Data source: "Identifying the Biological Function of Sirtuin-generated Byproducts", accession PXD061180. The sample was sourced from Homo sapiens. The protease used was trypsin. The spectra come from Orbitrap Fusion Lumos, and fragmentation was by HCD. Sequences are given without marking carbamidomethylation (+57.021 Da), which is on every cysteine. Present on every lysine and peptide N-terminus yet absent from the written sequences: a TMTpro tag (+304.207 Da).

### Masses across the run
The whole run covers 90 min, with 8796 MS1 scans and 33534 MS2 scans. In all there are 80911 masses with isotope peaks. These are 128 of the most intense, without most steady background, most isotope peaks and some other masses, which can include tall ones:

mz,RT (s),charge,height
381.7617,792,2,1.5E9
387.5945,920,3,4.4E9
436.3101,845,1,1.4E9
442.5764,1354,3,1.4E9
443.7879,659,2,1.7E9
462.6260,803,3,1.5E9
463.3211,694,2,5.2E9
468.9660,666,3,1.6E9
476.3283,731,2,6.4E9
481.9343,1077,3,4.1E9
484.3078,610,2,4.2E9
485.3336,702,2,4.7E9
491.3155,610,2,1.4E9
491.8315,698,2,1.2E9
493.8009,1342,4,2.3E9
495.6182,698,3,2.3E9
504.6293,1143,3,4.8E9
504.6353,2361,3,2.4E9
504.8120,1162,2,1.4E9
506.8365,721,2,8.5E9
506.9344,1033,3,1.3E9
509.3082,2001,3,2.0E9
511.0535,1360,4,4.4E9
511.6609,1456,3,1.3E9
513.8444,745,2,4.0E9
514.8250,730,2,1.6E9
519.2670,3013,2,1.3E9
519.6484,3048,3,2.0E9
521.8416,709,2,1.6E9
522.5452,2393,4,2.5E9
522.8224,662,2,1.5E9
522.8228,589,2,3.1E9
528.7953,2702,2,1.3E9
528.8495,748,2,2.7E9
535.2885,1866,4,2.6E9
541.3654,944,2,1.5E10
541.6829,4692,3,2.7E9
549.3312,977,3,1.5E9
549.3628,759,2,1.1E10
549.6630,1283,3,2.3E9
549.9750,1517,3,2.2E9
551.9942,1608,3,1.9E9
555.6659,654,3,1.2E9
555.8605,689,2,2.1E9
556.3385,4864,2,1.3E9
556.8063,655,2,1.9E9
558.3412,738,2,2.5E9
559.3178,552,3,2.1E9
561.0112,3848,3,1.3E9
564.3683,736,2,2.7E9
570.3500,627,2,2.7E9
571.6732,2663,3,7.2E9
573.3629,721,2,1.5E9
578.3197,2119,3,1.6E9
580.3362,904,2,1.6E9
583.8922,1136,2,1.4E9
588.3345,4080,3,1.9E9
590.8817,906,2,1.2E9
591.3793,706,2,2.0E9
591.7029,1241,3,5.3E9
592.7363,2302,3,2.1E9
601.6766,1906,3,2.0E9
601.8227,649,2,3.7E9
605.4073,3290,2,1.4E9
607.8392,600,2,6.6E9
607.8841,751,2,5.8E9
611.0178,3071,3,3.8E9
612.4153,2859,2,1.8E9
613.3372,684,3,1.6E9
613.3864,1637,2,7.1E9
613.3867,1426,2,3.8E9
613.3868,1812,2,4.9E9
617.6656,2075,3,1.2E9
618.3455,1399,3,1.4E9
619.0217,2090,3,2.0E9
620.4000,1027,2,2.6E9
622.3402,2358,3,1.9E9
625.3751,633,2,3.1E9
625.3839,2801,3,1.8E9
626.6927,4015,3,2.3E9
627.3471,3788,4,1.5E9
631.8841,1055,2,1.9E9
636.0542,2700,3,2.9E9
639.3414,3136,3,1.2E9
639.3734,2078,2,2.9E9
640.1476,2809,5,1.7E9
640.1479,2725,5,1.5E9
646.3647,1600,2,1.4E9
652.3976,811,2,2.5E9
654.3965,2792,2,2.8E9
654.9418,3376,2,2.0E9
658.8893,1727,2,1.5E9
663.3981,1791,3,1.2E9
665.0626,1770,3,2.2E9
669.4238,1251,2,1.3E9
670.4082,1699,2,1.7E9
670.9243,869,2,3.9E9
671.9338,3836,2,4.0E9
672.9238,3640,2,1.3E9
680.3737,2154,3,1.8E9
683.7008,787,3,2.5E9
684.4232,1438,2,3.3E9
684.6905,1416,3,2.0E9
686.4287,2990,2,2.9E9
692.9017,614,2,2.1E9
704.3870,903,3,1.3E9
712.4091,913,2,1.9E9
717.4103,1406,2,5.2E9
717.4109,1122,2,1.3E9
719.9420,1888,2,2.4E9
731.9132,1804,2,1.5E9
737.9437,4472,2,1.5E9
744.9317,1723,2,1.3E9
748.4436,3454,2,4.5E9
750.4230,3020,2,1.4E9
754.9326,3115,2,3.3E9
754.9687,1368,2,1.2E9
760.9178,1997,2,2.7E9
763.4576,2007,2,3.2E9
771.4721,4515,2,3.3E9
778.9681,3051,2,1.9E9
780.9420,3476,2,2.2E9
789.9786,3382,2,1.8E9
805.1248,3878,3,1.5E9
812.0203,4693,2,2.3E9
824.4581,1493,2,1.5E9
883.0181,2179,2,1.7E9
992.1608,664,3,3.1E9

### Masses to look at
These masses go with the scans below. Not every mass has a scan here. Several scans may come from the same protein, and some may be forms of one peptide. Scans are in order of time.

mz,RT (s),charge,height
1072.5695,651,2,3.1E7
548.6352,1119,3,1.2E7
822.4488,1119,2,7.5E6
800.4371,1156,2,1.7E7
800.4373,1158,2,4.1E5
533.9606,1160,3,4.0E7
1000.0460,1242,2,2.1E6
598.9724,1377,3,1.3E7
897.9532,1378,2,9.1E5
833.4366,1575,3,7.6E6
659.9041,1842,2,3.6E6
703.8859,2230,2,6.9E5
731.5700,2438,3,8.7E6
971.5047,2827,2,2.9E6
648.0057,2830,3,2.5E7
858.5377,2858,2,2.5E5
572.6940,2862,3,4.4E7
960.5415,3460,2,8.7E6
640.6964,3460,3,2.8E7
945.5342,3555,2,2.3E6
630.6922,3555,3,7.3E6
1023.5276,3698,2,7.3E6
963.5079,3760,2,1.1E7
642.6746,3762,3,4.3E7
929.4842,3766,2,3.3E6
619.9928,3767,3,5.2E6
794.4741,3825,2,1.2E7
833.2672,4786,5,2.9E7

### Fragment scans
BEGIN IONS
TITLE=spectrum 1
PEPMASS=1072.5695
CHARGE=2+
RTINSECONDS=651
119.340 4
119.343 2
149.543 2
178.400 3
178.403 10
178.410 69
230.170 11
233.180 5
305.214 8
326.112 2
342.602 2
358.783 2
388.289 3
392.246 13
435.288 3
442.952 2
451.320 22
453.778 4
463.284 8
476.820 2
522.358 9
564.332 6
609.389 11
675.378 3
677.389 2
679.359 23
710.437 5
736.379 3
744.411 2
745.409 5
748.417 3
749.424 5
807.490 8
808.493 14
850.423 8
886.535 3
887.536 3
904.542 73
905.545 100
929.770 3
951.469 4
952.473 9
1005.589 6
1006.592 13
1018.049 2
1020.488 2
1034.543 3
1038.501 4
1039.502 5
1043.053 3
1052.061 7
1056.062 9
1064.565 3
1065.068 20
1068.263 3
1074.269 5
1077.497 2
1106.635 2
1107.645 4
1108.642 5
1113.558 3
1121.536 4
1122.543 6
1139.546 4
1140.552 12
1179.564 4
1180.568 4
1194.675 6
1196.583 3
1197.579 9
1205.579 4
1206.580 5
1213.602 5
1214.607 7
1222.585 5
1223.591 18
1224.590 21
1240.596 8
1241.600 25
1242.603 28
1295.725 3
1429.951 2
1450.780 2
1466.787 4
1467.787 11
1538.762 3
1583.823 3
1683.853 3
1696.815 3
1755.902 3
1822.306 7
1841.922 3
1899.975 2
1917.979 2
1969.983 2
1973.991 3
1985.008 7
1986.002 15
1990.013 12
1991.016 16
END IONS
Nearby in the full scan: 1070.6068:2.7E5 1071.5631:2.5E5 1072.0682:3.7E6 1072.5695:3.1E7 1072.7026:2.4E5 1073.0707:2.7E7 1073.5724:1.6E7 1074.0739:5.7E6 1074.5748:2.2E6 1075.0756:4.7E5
Leading candidate: SATDGNTSTTPPTSAK [99%]
Protein: Cullin-4B (CUL4B, Q13620)
Annotated peaks:
904.54,y6
679.36,b4
451.32,y1
392.25,b1
609.39,y3
522.36,y2
1240.60,b10
463.28,b2
850.42,b6
305.21,cleaved tag
807.49,y5
1005.59,y7
564.33,b3
1039.50,b8 M+1
1222.59,b10-H2O
710.44,y4
1038.50,b8
951.47,b7
1139.55,b9
1121.54,b9-H2O
887.54,y6-H2O M+1
736.38,b5
886.54,y6-H2O
435.29,a2
1106.64,y8
1020.49,b8-H2O

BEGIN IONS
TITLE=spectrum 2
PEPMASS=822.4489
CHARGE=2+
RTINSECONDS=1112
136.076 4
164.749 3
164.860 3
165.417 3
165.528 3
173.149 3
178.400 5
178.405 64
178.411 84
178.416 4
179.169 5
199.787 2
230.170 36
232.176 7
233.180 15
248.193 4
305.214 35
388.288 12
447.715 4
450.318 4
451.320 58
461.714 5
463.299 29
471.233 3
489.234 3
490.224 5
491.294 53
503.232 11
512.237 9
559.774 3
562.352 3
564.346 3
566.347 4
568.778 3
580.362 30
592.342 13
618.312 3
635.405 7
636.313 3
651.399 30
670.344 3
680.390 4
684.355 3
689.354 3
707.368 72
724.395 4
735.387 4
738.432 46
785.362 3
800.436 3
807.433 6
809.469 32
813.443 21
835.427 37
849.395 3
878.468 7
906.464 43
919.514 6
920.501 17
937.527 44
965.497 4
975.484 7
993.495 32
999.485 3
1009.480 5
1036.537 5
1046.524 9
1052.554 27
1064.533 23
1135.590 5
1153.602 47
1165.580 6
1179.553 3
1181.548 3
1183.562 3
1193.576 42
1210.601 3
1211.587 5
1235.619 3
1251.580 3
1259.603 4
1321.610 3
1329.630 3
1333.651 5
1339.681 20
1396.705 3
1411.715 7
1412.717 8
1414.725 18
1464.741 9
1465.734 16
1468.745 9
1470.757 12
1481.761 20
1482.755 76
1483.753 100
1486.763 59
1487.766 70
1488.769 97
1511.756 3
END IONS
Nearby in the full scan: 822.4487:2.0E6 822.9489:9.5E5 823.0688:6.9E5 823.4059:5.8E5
Leading candidate: WTDQASAEK [99%]
Protein: Biorientation of chromosomes in cell division protein 1-like 1 (BOD1L1, Q8NFC6)
Annotated peaks:
707.37,b3
451.32,y1
491.29,b1
1153.60,y8
738.43,y4
937.53,y6
906.46,b5
1193.58,b8
835.43,b4
305.21,cleaved tag
993.50,b6
809.47,y5
651.40,y3
580.36,y2
463.30,a1
1052.55,y7
1064.53,b7
813.44,precursor-H2O^2
920.50,y6-NH3
592.34,b2
1046.52,b7-H2O
878.47,a5
975.48,b6-H2O
1165.58,a8
919.51,y6-H2O
807.43,a4
1036.54,a7
1135.59,y8-H2O
965.50,a6
562.35,y2-H2O
564.35,a2
689.35,b3-H2O

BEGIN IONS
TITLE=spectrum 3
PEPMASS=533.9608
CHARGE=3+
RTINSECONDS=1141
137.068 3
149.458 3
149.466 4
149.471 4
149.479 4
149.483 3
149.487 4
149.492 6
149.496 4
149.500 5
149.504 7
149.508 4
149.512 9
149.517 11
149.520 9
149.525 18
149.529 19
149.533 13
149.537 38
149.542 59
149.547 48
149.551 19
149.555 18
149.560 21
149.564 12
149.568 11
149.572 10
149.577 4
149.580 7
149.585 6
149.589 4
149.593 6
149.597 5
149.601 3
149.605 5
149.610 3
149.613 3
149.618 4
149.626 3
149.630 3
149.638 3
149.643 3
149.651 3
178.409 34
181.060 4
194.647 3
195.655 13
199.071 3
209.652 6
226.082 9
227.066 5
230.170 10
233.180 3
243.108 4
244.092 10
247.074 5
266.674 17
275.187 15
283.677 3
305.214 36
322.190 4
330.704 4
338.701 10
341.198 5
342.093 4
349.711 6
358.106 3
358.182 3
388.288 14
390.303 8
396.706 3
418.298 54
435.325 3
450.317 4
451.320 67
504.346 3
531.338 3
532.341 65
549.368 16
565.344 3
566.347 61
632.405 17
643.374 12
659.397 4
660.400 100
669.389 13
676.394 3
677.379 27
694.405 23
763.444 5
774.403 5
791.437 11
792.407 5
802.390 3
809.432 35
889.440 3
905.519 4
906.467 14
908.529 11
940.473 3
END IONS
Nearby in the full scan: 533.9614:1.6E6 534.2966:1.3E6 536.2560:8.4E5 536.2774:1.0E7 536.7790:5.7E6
Leading candidate: LNQMDQDK [99%]
Protein: DNA replication licensing factor MCM2 (MCM2, P49736)
Annotated peaks:
660.40,b3
451.32,y1
532.34,b2
566.35,y2
418.30,b1
305.21,cleaved tag
809.43,y4
677.38,y3-NH3
694.41,y3
632.41,a3
906.47,b5
643.37,b3-NH3
791.44,b4
244.09,DQ internal
338.70,y3-H2O^2
390.30,a1
247.07,MD internal
792.41,y4-NH3
763.44,a4
243.11,NQ internal
940.47,y5
504.35,a2
676.39,y3-H2O
396.71,y4-NH3^2
889.44,b5-NH3
283.68,y2^2

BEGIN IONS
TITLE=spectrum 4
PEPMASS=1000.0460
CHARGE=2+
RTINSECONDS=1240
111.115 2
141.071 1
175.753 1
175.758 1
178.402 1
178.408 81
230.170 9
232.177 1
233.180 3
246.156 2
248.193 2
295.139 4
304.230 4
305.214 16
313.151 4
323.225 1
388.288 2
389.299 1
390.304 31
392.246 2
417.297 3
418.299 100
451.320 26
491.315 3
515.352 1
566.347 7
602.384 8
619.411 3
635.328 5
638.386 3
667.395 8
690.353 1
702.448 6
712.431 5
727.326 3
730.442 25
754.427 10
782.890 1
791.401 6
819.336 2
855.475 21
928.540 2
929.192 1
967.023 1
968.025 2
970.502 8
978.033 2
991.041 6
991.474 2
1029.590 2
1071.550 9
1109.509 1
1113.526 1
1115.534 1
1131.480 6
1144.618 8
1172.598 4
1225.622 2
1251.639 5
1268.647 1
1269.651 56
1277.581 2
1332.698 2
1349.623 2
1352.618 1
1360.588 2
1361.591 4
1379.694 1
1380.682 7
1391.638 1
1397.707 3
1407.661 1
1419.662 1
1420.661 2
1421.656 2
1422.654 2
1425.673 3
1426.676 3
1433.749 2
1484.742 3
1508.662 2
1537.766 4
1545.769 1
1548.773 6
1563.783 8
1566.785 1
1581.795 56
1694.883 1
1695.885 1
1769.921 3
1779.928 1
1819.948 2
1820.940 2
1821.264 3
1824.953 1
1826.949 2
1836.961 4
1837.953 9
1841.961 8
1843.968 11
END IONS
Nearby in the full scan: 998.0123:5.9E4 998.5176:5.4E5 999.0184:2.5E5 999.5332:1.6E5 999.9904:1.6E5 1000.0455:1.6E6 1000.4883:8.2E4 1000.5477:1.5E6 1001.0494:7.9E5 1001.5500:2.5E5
Leading candidate: LPSQPTTDTSTDK [99%]
Protein: Biorientation of chromosomes in cell division protein 1-like 1 (BOD1L1, Q8NFC6)
Annotated peaks:
418.30,b1
1269.65,y9
1581.80,y12
390.30,a1
451.32,y1
730.44,b4
855.48,y5
305.21,cleaved tag
754.43,y4
1071.55,y7
970.50,y6
602.38,b3
1144.62,b8
667.40,y3
1563.78,y12-H2O
566.35,y2
1380.68,y10-NH3
702.45,a4
1548.77,b12
991.04,precursor-H2O^2
791.40,y12^2
712.43,b4-H2O
635.33,y9^2
1251.64,y9-H2O
295.14,PSQ-H2O internal
1172.60,y8
313.15,PSQ internal
1484.74,y11
1397.71,y10
1332.70,b10
928.54,b6
1433.75,b11
1029.59,b7
690.35,y10-H2O^2
515.35,b2
782.89,y12-NH3^2
1379.69,y10-H2O

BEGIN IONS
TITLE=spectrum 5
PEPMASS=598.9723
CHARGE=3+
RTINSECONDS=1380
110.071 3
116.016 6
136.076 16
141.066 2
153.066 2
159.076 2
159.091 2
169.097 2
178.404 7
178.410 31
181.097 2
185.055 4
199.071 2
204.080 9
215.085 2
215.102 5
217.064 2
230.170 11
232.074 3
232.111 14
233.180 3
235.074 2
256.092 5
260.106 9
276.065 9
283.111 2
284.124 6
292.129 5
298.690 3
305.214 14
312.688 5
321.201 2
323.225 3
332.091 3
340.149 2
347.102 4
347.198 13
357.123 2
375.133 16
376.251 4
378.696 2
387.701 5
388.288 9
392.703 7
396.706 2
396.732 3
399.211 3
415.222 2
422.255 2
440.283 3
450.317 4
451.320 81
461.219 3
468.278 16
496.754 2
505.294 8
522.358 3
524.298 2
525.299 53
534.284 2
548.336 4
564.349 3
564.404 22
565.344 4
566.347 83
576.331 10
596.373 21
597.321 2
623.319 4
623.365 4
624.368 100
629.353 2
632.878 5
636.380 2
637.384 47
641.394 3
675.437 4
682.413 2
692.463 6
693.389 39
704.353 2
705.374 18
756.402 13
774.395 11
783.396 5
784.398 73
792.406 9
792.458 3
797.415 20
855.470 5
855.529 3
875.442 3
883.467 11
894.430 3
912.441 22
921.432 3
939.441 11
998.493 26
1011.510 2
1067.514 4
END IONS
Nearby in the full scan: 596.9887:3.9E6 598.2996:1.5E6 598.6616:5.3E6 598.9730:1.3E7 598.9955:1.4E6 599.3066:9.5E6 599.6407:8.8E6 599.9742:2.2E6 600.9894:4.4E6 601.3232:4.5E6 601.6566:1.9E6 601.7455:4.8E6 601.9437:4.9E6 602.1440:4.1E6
Leading candidate: YGVCVDCADK [99%]
Protein: Zinc finger and BTB domain-containing protein 10 (ZBTB10, Q96DT7)
Annotated peaks:
624.37,b3
566.35,y2
451.32,y1
784.40,b4
525.30,b2
637.38,y3
998.49,b6
912.44,y5
596.37,a3
797.42,y4
468.28,b1
375.13,CVD internal
136.08,imm. Y
232.11,VC-CO internal
305.21,cleaved tag
756.40,a4
883.47,b5
260.11,VC internal
204.08,CA-CO internal
276.07,DC internal
855.47,a5
215.10,VD internal
548.34,y2-H2O
347.10,DCA internal
232.07,CA internal
894.43,y5-H2O
440.28,a1
399.21,y4^2
1011.51,y6
Likely interfering peptide: AEAESM(ox)YQIK/3 at m/z 598.66, with b2 505.29, y2 564.40, b3 576.33, y3 692.46, b4 705.37, b5 792.41, y4 855.53, b6 939.44

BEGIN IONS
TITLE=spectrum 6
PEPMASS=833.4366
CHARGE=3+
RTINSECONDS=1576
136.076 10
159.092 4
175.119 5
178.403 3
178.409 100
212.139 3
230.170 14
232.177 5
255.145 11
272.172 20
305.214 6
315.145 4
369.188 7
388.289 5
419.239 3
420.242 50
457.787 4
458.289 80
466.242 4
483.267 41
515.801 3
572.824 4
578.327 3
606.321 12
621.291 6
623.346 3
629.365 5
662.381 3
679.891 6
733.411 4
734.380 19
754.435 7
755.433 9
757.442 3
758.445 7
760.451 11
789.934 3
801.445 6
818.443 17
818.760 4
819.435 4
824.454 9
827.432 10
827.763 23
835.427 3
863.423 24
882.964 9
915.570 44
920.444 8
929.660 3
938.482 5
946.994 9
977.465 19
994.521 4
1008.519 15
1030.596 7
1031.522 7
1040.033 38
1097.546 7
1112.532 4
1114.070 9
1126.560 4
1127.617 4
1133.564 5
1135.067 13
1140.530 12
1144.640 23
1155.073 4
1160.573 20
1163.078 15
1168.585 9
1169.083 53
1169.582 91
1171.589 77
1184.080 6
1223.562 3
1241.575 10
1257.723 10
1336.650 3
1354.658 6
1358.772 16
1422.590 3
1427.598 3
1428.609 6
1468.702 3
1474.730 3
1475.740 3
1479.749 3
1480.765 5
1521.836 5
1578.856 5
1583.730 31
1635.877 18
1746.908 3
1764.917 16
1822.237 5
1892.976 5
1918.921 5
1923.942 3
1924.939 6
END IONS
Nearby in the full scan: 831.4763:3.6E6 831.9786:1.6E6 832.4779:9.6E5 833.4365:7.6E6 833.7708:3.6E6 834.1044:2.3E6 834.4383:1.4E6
Leading candidate: DWQEGGYTINDKPNPR [99%]
Protein: Long-chain-fatty-acid--CoA ligase 4 (ACSL4, O60488)
Annotated peaks:
458.29,y5^2
420.24,b1
915.57,y5
483.27,y4
1040.03,y15^2
1583.73,b11
863.42,b4
827.76,precursor-NH3^3
1144.64,y7
272.17,y2
734.38,b3
977.47,b6
1635.88,y12
818.44,y12^2
1358.77,y9
1764.92,y13
1008.52,b12^2
606.32,b2
1140.53,b7
255.15,y2-NH3
1257.72,y8
827.43,precursor-H2O^3
1241.58,b8
136.08,imm. Y
946.99,y14^2
882.96,y13^2
1114.07,b14^2
920.44,b5
1030.60,y6
369.19,y3-NH3
1031.52,y15-NH3^2
679.89,y9^2
305.21,cleaved tag
1354.66,b9
1578.86,y11
1521.84,y10
1892.98,y14
629.37,y8^2
175.12,y1
938.48,y14-NH3^2
315.15,WQ internal
572.82,y7^2
1112.53,a7
1127.62,y7-NH3
466.24,y4-NH3
159.09,imm. W
662.38,NDK internal
578.33,a2
515.80,y6^2
1468.70,b10
1223.56,b8-H2O
1746.91,y13-H2O
1336.65,b9-H2O
789.93,y11^2
835.43,a4

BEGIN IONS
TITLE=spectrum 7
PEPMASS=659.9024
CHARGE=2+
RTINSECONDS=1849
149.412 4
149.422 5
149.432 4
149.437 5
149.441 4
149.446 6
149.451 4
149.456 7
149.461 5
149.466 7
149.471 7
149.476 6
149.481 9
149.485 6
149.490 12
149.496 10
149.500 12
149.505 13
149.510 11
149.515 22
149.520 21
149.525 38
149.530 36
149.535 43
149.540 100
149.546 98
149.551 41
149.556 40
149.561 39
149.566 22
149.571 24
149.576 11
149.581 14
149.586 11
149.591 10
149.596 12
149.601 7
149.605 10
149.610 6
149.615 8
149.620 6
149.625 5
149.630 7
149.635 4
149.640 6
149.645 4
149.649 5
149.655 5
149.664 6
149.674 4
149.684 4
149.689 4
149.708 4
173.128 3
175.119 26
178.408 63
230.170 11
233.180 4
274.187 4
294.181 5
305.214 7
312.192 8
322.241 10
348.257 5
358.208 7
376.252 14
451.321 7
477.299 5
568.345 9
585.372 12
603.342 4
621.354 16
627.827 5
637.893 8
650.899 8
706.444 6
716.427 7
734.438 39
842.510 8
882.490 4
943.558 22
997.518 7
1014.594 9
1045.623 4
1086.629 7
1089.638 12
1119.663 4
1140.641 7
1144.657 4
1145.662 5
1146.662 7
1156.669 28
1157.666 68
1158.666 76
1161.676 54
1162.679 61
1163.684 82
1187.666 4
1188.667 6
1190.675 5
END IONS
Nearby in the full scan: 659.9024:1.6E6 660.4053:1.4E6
Leading candidate: ATGSIPITVR [70%]
Protein: DNA replication licensing factor MCM2 (MCM2, P49736), if the peptide is right
Annotated peaks:
734.44,b5
175.12,y1
943.56,y9
621.35,b4
376.25,b1
585.37,y5
568.35,y5-NH3
842.51,y8
650.90,precursor-H2O^2
305.21,cleaved tag
358.21,y3-NH3
716.43,b5-H2O
706.44,a5
477.30,b2
348.26,a1
274.19,y2
1045.62,b8
603.34,b4-H2O

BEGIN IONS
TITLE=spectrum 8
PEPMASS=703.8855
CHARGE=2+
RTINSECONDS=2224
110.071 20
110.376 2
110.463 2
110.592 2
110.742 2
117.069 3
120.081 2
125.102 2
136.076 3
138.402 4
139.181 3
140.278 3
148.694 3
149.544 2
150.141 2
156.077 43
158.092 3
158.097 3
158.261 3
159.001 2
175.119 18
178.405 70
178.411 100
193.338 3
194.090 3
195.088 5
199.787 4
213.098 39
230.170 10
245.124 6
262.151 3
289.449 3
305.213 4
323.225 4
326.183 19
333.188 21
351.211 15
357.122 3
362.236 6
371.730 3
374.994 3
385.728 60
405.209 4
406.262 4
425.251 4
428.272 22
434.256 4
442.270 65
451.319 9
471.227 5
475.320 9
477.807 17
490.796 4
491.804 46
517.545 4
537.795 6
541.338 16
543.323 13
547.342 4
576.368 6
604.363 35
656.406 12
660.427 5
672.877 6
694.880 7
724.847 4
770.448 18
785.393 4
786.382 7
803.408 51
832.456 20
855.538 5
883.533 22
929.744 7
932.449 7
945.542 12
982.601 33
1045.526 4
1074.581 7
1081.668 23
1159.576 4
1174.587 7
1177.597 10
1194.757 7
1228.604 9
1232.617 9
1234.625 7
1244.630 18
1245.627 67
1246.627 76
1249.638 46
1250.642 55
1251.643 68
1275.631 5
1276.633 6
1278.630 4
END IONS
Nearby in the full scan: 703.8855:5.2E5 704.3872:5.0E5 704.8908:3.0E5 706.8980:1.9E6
Leading candidate: GLEPMLEASR [99%]
Protein: Coiled-coil and C2 domain-containing protein 1A (CC2D1A, Q6P1N0)
Annotated peaks:
803.41,y7
604.36,b3
333.19,y3
832.46,b5
175.12,y1
945.54,b6
475.32,b2
1074.58,b7
694.88,precursor-H2O^2
786.38,y7-NH3
932.45,y8
245.12,y2-NH3
362.24,b1
576.37,a3
1045.53,y9
785.39,y7-H2O
305.21,cleaved tag
158.09,y1-NH3
262.15,y2

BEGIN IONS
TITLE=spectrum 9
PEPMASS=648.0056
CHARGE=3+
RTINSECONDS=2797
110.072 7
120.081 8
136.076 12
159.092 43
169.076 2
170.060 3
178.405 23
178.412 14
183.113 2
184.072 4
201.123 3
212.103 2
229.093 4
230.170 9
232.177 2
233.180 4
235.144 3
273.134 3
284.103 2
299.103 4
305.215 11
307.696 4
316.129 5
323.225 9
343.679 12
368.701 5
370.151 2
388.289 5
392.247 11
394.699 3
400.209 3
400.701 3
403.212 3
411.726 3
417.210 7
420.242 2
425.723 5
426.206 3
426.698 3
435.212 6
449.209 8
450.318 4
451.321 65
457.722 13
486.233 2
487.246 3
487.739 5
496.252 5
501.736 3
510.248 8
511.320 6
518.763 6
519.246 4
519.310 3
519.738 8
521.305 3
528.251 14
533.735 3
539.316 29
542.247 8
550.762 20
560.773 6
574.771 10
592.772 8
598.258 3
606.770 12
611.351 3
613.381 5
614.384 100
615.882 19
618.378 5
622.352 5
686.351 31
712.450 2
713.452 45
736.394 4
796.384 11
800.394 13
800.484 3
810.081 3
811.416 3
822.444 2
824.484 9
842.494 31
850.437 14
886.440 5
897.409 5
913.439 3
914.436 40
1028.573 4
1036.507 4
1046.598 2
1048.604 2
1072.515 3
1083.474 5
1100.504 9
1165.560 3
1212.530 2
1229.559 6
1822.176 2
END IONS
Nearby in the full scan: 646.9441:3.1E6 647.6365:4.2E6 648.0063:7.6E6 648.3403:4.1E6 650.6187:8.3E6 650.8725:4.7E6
Leading candidate: SFM(ox)NNWEVYK [99%]
Protein: ATP-dependent 6-phosphofructokinase, muscle type (PFKM, P08237)
Annotated peaks:
614.38,y2
451.32,y1
713.45,y3
159.09,imm. W
914.44,b5
686.35,b3
842.49,y4
539.32,b2
850.44,b5-CH4SO
800.39,b4
136.08,imm. Y
392.25,b1
305.22,cleaved tag
824.48,y4-H2O
120.08,imm. F
511.32,a2
1229.56,b7
622.35,b3-CH4SO
886.44,a5
316.13,WE internal
897.41,b5-NH3
1028.57,y5
736.39,b4-CH4SO
229.09,NN internal
307.70,y2^2
521.31,b2-H2O
1165.56,b7-CH4SO
1212.53,b7-NH3

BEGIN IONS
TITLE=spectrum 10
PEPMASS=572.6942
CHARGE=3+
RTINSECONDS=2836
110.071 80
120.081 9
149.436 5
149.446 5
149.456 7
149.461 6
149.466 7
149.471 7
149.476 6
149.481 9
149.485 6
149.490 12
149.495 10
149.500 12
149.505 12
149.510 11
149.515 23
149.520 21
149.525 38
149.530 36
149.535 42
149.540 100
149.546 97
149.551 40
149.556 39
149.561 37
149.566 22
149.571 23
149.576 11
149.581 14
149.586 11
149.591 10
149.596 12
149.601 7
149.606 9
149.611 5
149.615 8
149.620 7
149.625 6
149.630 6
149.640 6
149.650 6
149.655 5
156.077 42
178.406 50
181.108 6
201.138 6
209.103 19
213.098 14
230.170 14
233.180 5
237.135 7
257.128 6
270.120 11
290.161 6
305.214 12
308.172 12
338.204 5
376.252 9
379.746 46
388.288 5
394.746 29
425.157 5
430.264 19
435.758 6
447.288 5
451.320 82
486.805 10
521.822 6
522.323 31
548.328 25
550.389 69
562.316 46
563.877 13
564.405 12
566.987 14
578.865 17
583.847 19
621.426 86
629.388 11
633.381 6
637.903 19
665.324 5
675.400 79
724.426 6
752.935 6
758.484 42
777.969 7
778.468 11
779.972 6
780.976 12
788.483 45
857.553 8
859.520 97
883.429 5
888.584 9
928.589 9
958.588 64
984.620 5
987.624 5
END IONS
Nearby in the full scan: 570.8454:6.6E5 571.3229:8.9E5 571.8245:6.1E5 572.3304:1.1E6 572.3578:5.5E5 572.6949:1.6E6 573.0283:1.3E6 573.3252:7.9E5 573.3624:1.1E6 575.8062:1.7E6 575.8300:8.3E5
Leading candidate: AADLLAVHAVK [99%]
Protein: Biorientation of chromosomes in cell division protein 1-like 1 (BOD1L1, Q8NFC6)
Annotated peaks:
859.52,b6
621.43,y3
451.32,y1
110.07,imm. H
675.40,b4
550.39,y2
958.59,b7
379.75,y4^2
562.32,b3
788.48,b5
758.48,y4
548.33,b8^2
583.85,b9^2
308.17,AVH internal
305.21,cleaved tag
928.59,y6
376.25,b1
857.55,y5
633.38,b10^2
447.29,b2

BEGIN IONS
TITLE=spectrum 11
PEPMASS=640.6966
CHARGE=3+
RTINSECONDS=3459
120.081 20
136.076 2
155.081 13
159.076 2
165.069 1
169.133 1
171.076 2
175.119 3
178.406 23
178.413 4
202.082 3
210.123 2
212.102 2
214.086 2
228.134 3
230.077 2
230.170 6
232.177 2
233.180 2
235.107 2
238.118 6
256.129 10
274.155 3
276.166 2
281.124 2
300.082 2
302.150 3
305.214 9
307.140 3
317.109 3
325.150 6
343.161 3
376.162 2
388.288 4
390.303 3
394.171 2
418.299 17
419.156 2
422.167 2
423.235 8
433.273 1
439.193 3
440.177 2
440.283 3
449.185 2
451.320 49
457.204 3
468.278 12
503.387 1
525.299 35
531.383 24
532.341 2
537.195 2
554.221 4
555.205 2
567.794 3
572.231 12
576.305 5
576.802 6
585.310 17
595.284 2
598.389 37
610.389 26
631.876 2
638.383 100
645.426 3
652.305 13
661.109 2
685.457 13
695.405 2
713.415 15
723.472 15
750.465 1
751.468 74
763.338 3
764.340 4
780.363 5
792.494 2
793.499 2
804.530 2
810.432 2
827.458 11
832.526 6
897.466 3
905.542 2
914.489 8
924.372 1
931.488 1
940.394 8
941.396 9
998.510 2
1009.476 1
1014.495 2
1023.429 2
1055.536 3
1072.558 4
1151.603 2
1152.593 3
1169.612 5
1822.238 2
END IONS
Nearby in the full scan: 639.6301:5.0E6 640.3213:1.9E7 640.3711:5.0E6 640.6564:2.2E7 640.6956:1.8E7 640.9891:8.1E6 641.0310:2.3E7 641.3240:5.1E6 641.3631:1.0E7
Leading candidate: YGLIPGTSNDFK [99%]
Protein: Zinc finger and BTB domain-containing protein 10 (ZBTB10, Q96DT7)
Annotated peaks:
638.38,b3
751.47,b4
451.32,y1
598.39,y2
525.30,b2
610.39,a3
120.08,imm. F
585.31,y8^2
713.42,y3
723.47,a4
155.08,PG internal
572.23,PGTSND internal
468.28,b1
827.46,y4
256.13,PGT internal
305.21,cleaved tag
914.49,y5
238.12,PGT-H2O internal
576.80,y8-NH3^2
1169.61,y8
576.31,y8-H2O^2
1072.56,y7
440.28,a1
457.20,PGTSN internal
1055.54,y7-NH3
317.11,SND internal
1152.59,y8-NH3
202.08,SN internal
897.47,y5-NH3
343.16,PGTS internal
810.43,y4-NH3
230.08,ND internal
695.41,y3-H2O
905.54,b6
136.08,imm. Y
1151.60,y8-H2O
998.51,y6-NH3
159.08,GT internal

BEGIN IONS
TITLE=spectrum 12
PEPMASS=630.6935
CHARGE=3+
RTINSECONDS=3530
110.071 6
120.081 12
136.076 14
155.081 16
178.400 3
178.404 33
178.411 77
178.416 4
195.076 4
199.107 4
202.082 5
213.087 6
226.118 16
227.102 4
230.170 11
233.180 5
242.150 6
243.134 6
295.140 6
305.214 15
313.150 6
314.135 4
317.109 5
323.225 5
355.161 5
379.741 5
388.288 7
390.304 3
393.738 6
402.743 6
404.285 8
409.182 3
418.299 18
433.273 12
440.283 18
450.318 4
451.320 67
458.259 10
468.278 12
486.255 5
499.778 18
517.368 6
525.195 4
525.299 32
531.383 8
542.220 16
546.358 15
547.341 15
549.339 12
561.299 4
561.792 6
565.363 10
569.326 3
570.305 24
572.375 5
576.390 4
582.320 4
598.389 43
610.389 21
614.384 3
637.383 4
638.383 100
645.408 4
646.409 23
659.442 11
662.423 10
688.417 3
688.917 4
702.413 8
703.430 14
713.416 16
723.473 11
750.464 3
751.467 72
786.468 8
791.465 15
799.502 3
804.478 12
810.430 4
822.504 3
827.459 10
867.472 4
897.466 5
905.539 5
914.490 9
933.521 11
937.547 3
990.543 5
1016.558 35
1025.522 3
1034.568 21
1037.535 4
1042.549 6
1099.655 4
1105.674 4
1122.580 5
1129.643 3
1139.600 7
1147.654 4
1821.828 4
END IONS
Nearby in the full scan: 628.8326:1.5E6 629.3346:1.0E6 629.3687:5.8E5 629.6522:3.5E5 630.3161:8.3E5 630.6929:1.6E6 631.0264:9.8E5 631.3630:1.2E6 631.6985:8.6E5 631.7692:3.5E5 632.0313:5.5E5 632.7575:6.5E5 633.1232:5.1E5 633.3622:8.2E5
Leading candidate: YGLIPGASNDFK [99%]
Protein: Zinc finger and BTB domain-containing protein 10 (ZBTB10, Q96DT7)
Annotated peaks:
638.38,b3
751.47,b4
451.32,y1
598.39,y2
525.30,b2
570.31,y8^2
610.39,a3
440.28,a1
226.12,PGA internal
713.42,y3
542.22,PGASND internal
155.08,PG internal
305.21,cleaved tag
136.08,imm. Y
120.08,imm. F
468.28,b1
723.47,a4
827.46,y4
914.49,y5
1139.60,y8
561.79,y8-NH3^2
1042.55,y7
313.15,PGAS internal
905.54,b6
317.11,SND internal
202.08,SN internal
897.47,y5-NH3
1122.58,y8-NH3
561.30,y8-H2O^2
810.43,y4-NH3
1025.52,y7-NH3

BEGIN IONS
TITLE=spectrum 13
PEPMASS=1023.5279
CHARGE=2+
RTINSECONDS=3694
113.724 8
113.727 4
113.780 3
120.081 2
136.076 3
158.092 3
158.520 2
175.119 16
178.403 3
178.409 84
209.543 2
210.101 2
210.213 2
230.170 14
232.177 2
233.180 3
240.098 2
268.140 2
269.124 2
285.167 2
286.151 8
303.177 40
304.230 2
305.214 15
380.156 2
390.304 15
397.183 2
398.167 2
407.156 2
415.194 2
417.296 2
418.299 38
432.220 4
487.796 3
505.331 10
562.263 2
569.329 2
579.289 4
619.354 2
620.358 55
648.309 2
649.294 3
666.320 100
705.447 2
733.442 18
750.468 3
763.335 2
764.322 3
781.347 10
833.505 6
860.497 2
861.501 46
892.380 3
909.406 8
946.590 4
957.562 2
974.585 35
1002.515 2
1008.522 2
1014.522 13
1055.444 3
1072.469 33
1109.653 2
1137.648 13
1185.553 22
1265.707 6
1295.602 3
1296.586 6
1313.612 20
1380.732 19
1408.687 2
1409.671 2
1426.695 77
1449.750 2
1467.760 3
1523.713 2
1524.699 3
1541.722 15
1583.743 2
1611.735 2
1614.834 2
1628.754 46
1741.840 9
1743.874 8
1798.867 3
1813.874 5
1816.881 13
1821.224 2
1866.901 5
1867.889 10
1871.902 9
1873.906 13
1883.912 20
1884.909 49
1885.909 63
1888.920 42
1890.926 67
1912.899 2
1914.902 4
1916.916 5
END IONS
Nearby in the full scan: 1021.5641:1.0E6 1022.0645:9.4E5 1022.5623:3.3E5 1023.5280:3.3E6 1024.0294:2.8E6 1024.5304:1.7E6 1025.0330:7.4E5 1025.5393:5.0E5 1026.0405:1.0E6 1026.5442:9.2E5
Leading candidate: LSDLQIYQDSFEQR [99%]
Protein: Cullin-4B (CUL4B, Q13620)
Annotated peaks:
666.32,y5
1426.70,y11
620.36,b3
1628.75,y13
861.50,b5
303.18,y2
418.30,b1
974.59,b6
1072.47,y8
1185.55,y9
1313.61,y10
1380.73,b9
733.44,b4
175.12,y1
305.21,cleaved tag
1541.72,y12
390.30,a1
1014.52,precursor-H2O^2
1137.65,b7
781.35,y6
505.33,b2
286.15,y2-NH3
909.41,y7
1743.87,b12
1265.71,b8
833.51,a5
1296.59,y10-NH3
432.22,y3
579.29,y4
946.59,a6
764.32,y6-NH3
892.38,y7-NH3
1467.76,b10
649.29,y5-NH3
158.09,y1-NH3
1055.44,y8-NH3
136.08,imm. Y
1524.70,y12-NH3
1295.60,y10-H2O
1614.83,b11
705.45,a4
648.31,y5-H2O
1523.71,y12-H2O
1611.74,y13-NH3
415.19,y3-NH3
1109.65,a7
1408.69,y11-H2O
763.34,y6-H2O
562.26,y4-NH3
1409.67,y11-NH3
407.16,YQD internal
120.08,imm. F
285.17,y2-H2O
957.56,b6-NH3
1449.75,b10-H2O

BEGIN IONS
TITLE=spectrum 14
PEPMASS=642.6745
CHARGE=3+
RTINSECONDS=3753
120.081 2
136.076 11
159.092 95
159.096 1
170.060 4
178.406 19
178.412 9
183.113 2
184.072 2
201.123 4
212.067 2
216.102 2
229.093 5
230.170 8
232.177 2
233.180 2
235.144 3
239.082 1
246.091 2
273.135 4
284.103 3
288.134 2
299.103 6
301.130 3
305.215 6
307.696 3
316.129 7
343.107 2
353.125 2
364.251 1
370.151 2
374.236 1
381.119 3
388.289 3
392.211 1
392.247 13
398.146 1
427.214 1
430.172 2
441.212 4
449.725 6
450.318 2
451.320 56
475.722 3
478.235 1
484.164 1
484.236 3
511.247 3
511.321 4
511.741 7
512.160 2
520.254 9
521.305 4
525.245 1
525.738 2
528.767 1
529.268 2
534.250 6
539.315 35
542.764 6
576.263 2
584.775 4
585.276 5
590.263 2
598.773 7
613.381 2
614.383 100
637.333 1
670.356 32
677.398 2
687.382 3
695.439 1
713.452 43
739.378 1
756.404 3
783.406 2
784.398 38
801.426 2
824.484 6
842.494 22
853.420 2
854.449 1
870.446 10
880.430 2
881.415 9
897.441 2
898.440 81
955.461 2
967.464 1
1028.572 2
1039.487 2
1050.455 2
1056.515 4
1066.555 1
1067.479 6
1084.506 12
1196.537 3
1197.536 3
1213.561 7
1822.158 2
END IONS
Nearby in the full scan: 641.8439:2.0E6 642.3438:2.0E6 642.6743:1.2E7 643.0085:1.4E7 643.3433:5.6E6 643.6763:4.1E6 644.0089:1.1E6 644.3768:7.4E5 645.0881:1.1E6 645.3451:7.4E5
Against scan 9, this peptide measures about 15.99 Da lighter. The peaks in common include scan 9's b1, b2, y1, y2, y2^2, y3, y4 and y5. Shifted by that mass: scan 9's b3 to 670.36, b4 to 784.40, b5 to 898.44, b7 to 1213.56.
Leading candidate: SFMNNWEVYK [99%]
Protein: ATP-dependent 6-phosphofructokinase, muscle type (PFKM, P08237)
Annotated peaks:
614.38,y2
159.09,imm. W
898.44,b5
451.32,y1
713.45,y3
784.40,b4
539.32,b2
670.36,b3
842.49,y4
392.25,b1
136.08,imm. Y
870.45,a5
881.42,b5-NH3
316.13,WE internal
1213.56,b7
305.22,cleaved tag
824.48,y4-H2O
229.09,NN internal
273.14,NW-CO internal
521.31,b2-H2O
511.32,a2
756.40,a4
1197.54,b7-NH3 M+1
301.13,NW internal
307.70,y2^2
1196.54,b7-NH3
120.08,imm. F
430.17,NWE internal
880.43,b5-H2O
246.09,MN internal
1028.57,y5
288.13,WE-CO internal
695.44,y3-H2O
364.25,a1

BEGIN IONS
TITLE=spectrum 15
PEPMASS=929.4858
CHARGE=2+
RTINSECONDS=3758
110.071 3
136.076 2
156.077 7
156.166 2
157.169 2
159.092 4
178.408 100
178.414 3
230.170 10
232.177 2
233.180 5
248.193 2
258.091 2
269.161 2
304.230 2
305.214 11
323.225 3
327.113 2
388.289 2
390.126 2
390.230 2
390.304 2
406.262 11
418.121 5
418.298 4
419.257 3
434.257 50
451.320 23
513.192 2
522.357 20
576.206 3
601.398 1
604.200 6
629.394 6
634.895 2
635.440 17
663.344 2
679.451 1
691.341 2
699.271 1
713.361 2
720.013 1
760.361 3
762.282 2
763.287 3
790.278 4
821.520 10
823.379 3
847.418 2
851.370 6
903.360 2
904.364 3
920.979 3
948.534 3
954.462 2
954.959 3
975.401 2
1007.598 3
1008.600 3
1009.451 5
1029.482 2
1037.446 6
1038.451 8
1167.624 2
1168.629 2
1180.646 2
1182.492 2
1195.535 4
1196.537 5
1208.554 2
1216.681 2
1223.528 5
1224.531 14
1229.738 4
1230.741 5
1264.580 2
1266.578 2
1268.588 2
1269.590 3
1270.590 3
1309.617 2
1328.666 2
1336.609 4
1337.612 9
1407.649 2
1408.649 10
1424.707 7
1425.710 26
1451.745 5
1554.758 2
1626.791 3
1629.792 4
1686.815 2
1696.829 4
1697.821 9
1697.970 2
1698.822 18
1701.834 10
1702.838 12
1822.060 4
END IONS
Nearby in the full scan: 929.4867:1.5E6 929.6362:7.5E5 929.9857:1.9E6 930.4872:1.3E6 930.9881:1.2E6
Leading candidate: EPCCWWLAK [99%]
Protein: Fragile X messenger ribonucleoprotein 1 (FMR1, Q06787)
Annotated peaks:
434.26,b1
451.32,y1
522.36,y2
635.44,y3
305.21,cleaved tag
406.26,a1
821.52,y4
1424.71,y8
851.37,b4
1037.45,b5
604.20,PCCW internal
1223.53,b6
418.12,PCC internal
1196.54,a6 M+1
1009.45,a5
790.28,PCCWW internal
159.09,imm. W
1195.54,a6
1336.61,b7
1008.60,y5 M+1
1007.60,y5
920.98,precursor-NH3^2
823.38,a4
1168.63,y6 M+1
1167.62,y6
903.36,PCCWWL internal
663.34,a3
691.34,b3
1407.65,b8

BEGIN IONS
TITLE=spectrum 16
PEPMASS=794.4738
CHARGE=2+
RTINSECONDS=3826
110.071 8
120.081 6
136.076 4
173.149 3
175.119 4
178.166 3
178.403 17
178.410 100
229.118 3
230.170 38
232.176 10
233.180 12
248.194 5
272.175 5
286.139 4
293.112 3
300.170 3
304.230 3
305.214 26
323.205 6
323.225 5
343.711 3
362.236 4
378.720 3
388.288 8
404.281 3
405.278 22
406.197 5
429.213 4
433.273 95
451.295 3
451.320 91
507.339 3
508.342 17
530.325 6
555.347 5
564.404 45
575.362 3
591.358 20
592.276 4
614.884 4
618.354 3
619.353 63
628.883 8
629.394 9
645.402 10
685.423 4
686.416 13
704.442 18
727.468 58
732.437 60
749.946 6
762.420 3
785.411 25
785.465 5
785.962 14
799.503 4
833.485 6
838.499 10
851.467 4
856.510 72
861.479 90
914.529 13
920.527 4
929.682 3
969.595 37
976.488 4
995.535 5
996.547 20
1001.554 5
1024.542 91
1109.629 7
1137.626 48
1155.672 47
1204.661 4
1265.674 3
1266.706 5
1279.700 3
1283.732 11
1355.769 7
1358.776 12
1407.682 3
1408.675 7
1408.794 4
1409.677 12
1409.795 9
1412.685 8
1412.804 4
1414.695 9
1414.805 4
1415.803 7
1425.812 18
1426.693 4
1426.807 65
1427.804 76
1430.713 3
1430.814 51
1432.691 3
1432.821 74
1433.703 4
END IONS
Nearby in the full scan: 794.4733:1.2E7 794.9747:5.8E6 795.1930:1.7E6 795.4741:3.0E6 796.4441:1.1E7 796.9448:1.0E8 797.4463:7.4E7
Leading candidate: QWIEYIK [99%]
Protein: Cullin-4B (CUL4B, Q13620)
Annotated peaks:
433.27,b1
1024.54,b5
451.32,y1
861.48,b4
856.51,y4
619.35,b2
732.44,b3
727.47,y3
1137.63,b6
1155.67,y6
564.40,y2
969.60,y5
305.21,cleaved tag
405.28,a1
591.36,a2
996.55,a5
704.44,a3
785.96,precursor-NH3^2
838.50,y4-H2O
1109.63,a6
833.49,a4
785.47,precursor-H2O^2
406.20,IEY internal
272.18,WI-CO internal
429.21,WIE internal
592.28,WIEY internal
136.08,imm. Y
293.11,EY internal
300.17,WI internal

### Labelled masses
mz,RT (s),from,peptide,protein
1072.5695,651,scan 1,SATDGNTSTTPPTSAK,CUL4B
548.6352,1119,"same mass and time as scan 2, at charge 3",WTDQASAEK,BOD1L1
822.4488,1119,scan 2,WTDQASAEK,BOD1L1
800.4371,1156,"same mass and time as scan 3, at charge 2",LNQMDQDK,MCM2
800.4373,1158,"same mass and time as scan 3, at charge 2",LNQMDQDK,MCM2
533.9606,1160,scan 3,LNQMDQDK,MCM2
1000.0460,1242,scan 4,LPSQPTTDTSTDK,BOD1L1
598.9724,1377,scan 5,YGVCVDCADK,ZBTB10
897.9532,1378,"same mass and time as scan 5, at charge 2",YGVCVDCADK,ZBTB10
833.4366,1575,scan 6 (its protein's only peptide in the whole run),DWQEGGYTINDKPNPR,ACSL4 (rests on one peptide)
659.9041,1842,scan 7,ATGSIPITVR (uncertain),"MCM2, if the peptide is right"
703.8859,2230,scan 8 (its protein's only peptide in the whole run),GLEPMLEASR,CC2D1A (rests on one peptide)
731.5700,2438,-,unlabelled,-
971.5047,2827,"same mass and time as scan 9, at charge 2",SFM(ox)NNWEVYK,PFKM
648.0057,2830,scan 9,SFM(ox)NNWEVYK,PFKM
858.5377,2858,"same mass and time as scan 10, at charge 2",AADLLAVHAVK,BOD1L1
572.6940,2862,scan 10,AADLLAVHAVK,BOD1L1
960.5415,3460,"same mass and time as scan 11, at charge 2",YGLIPGTSNDFK,ZBTB10
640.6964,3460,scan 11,YGLIPGTSNDFK,ZBTB10
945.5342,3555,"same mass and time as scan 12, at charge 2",YGLIPGASNDFK,ZBTB10
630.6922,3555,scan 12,YGLIPGASNDFK,ZBTB10
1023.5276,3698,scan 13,LSDLQIYQDSFEQR,CUL4B
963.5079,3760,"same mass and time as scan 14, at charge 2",SFMNNWEVYK,PFKM
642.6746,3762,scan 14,SFMNNWEVYK,PFKM
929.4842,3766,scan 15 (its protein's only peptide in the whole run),EPCCWWLAK,FMR1 (rests on one peptide)
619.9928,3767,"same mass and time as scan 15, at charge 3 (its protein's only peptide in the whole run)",EPCCWWLAK,FMR1 (rests on one peptide)
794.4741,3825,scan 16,QWIEYIK,CUL4B
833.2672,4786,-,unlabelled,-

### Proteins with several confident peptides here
- Scans 1, 13 and 16: 3 peptides of Cullin-4B (CUL4B, Q13620). These scans cover residues 40-55, 375-388 and 493-499 of its 913 residues.
- Scans 2, 4 and 10: 3 peptides of Biorientation of chromosomes in cell division protein 1-like 1 (BOD1L1, Q8NFC6). These scans cover residues 237-249, 1627-1637 and 2613-2621 of its 3051 residues.
- Scans 5, 11 and 12: 3 peptides of Zinc finger and BTB domain-containing protein 10 (ZBTB10, Q96DT7). These scans cover residues 673-696 and 802-811 of its 871 residues.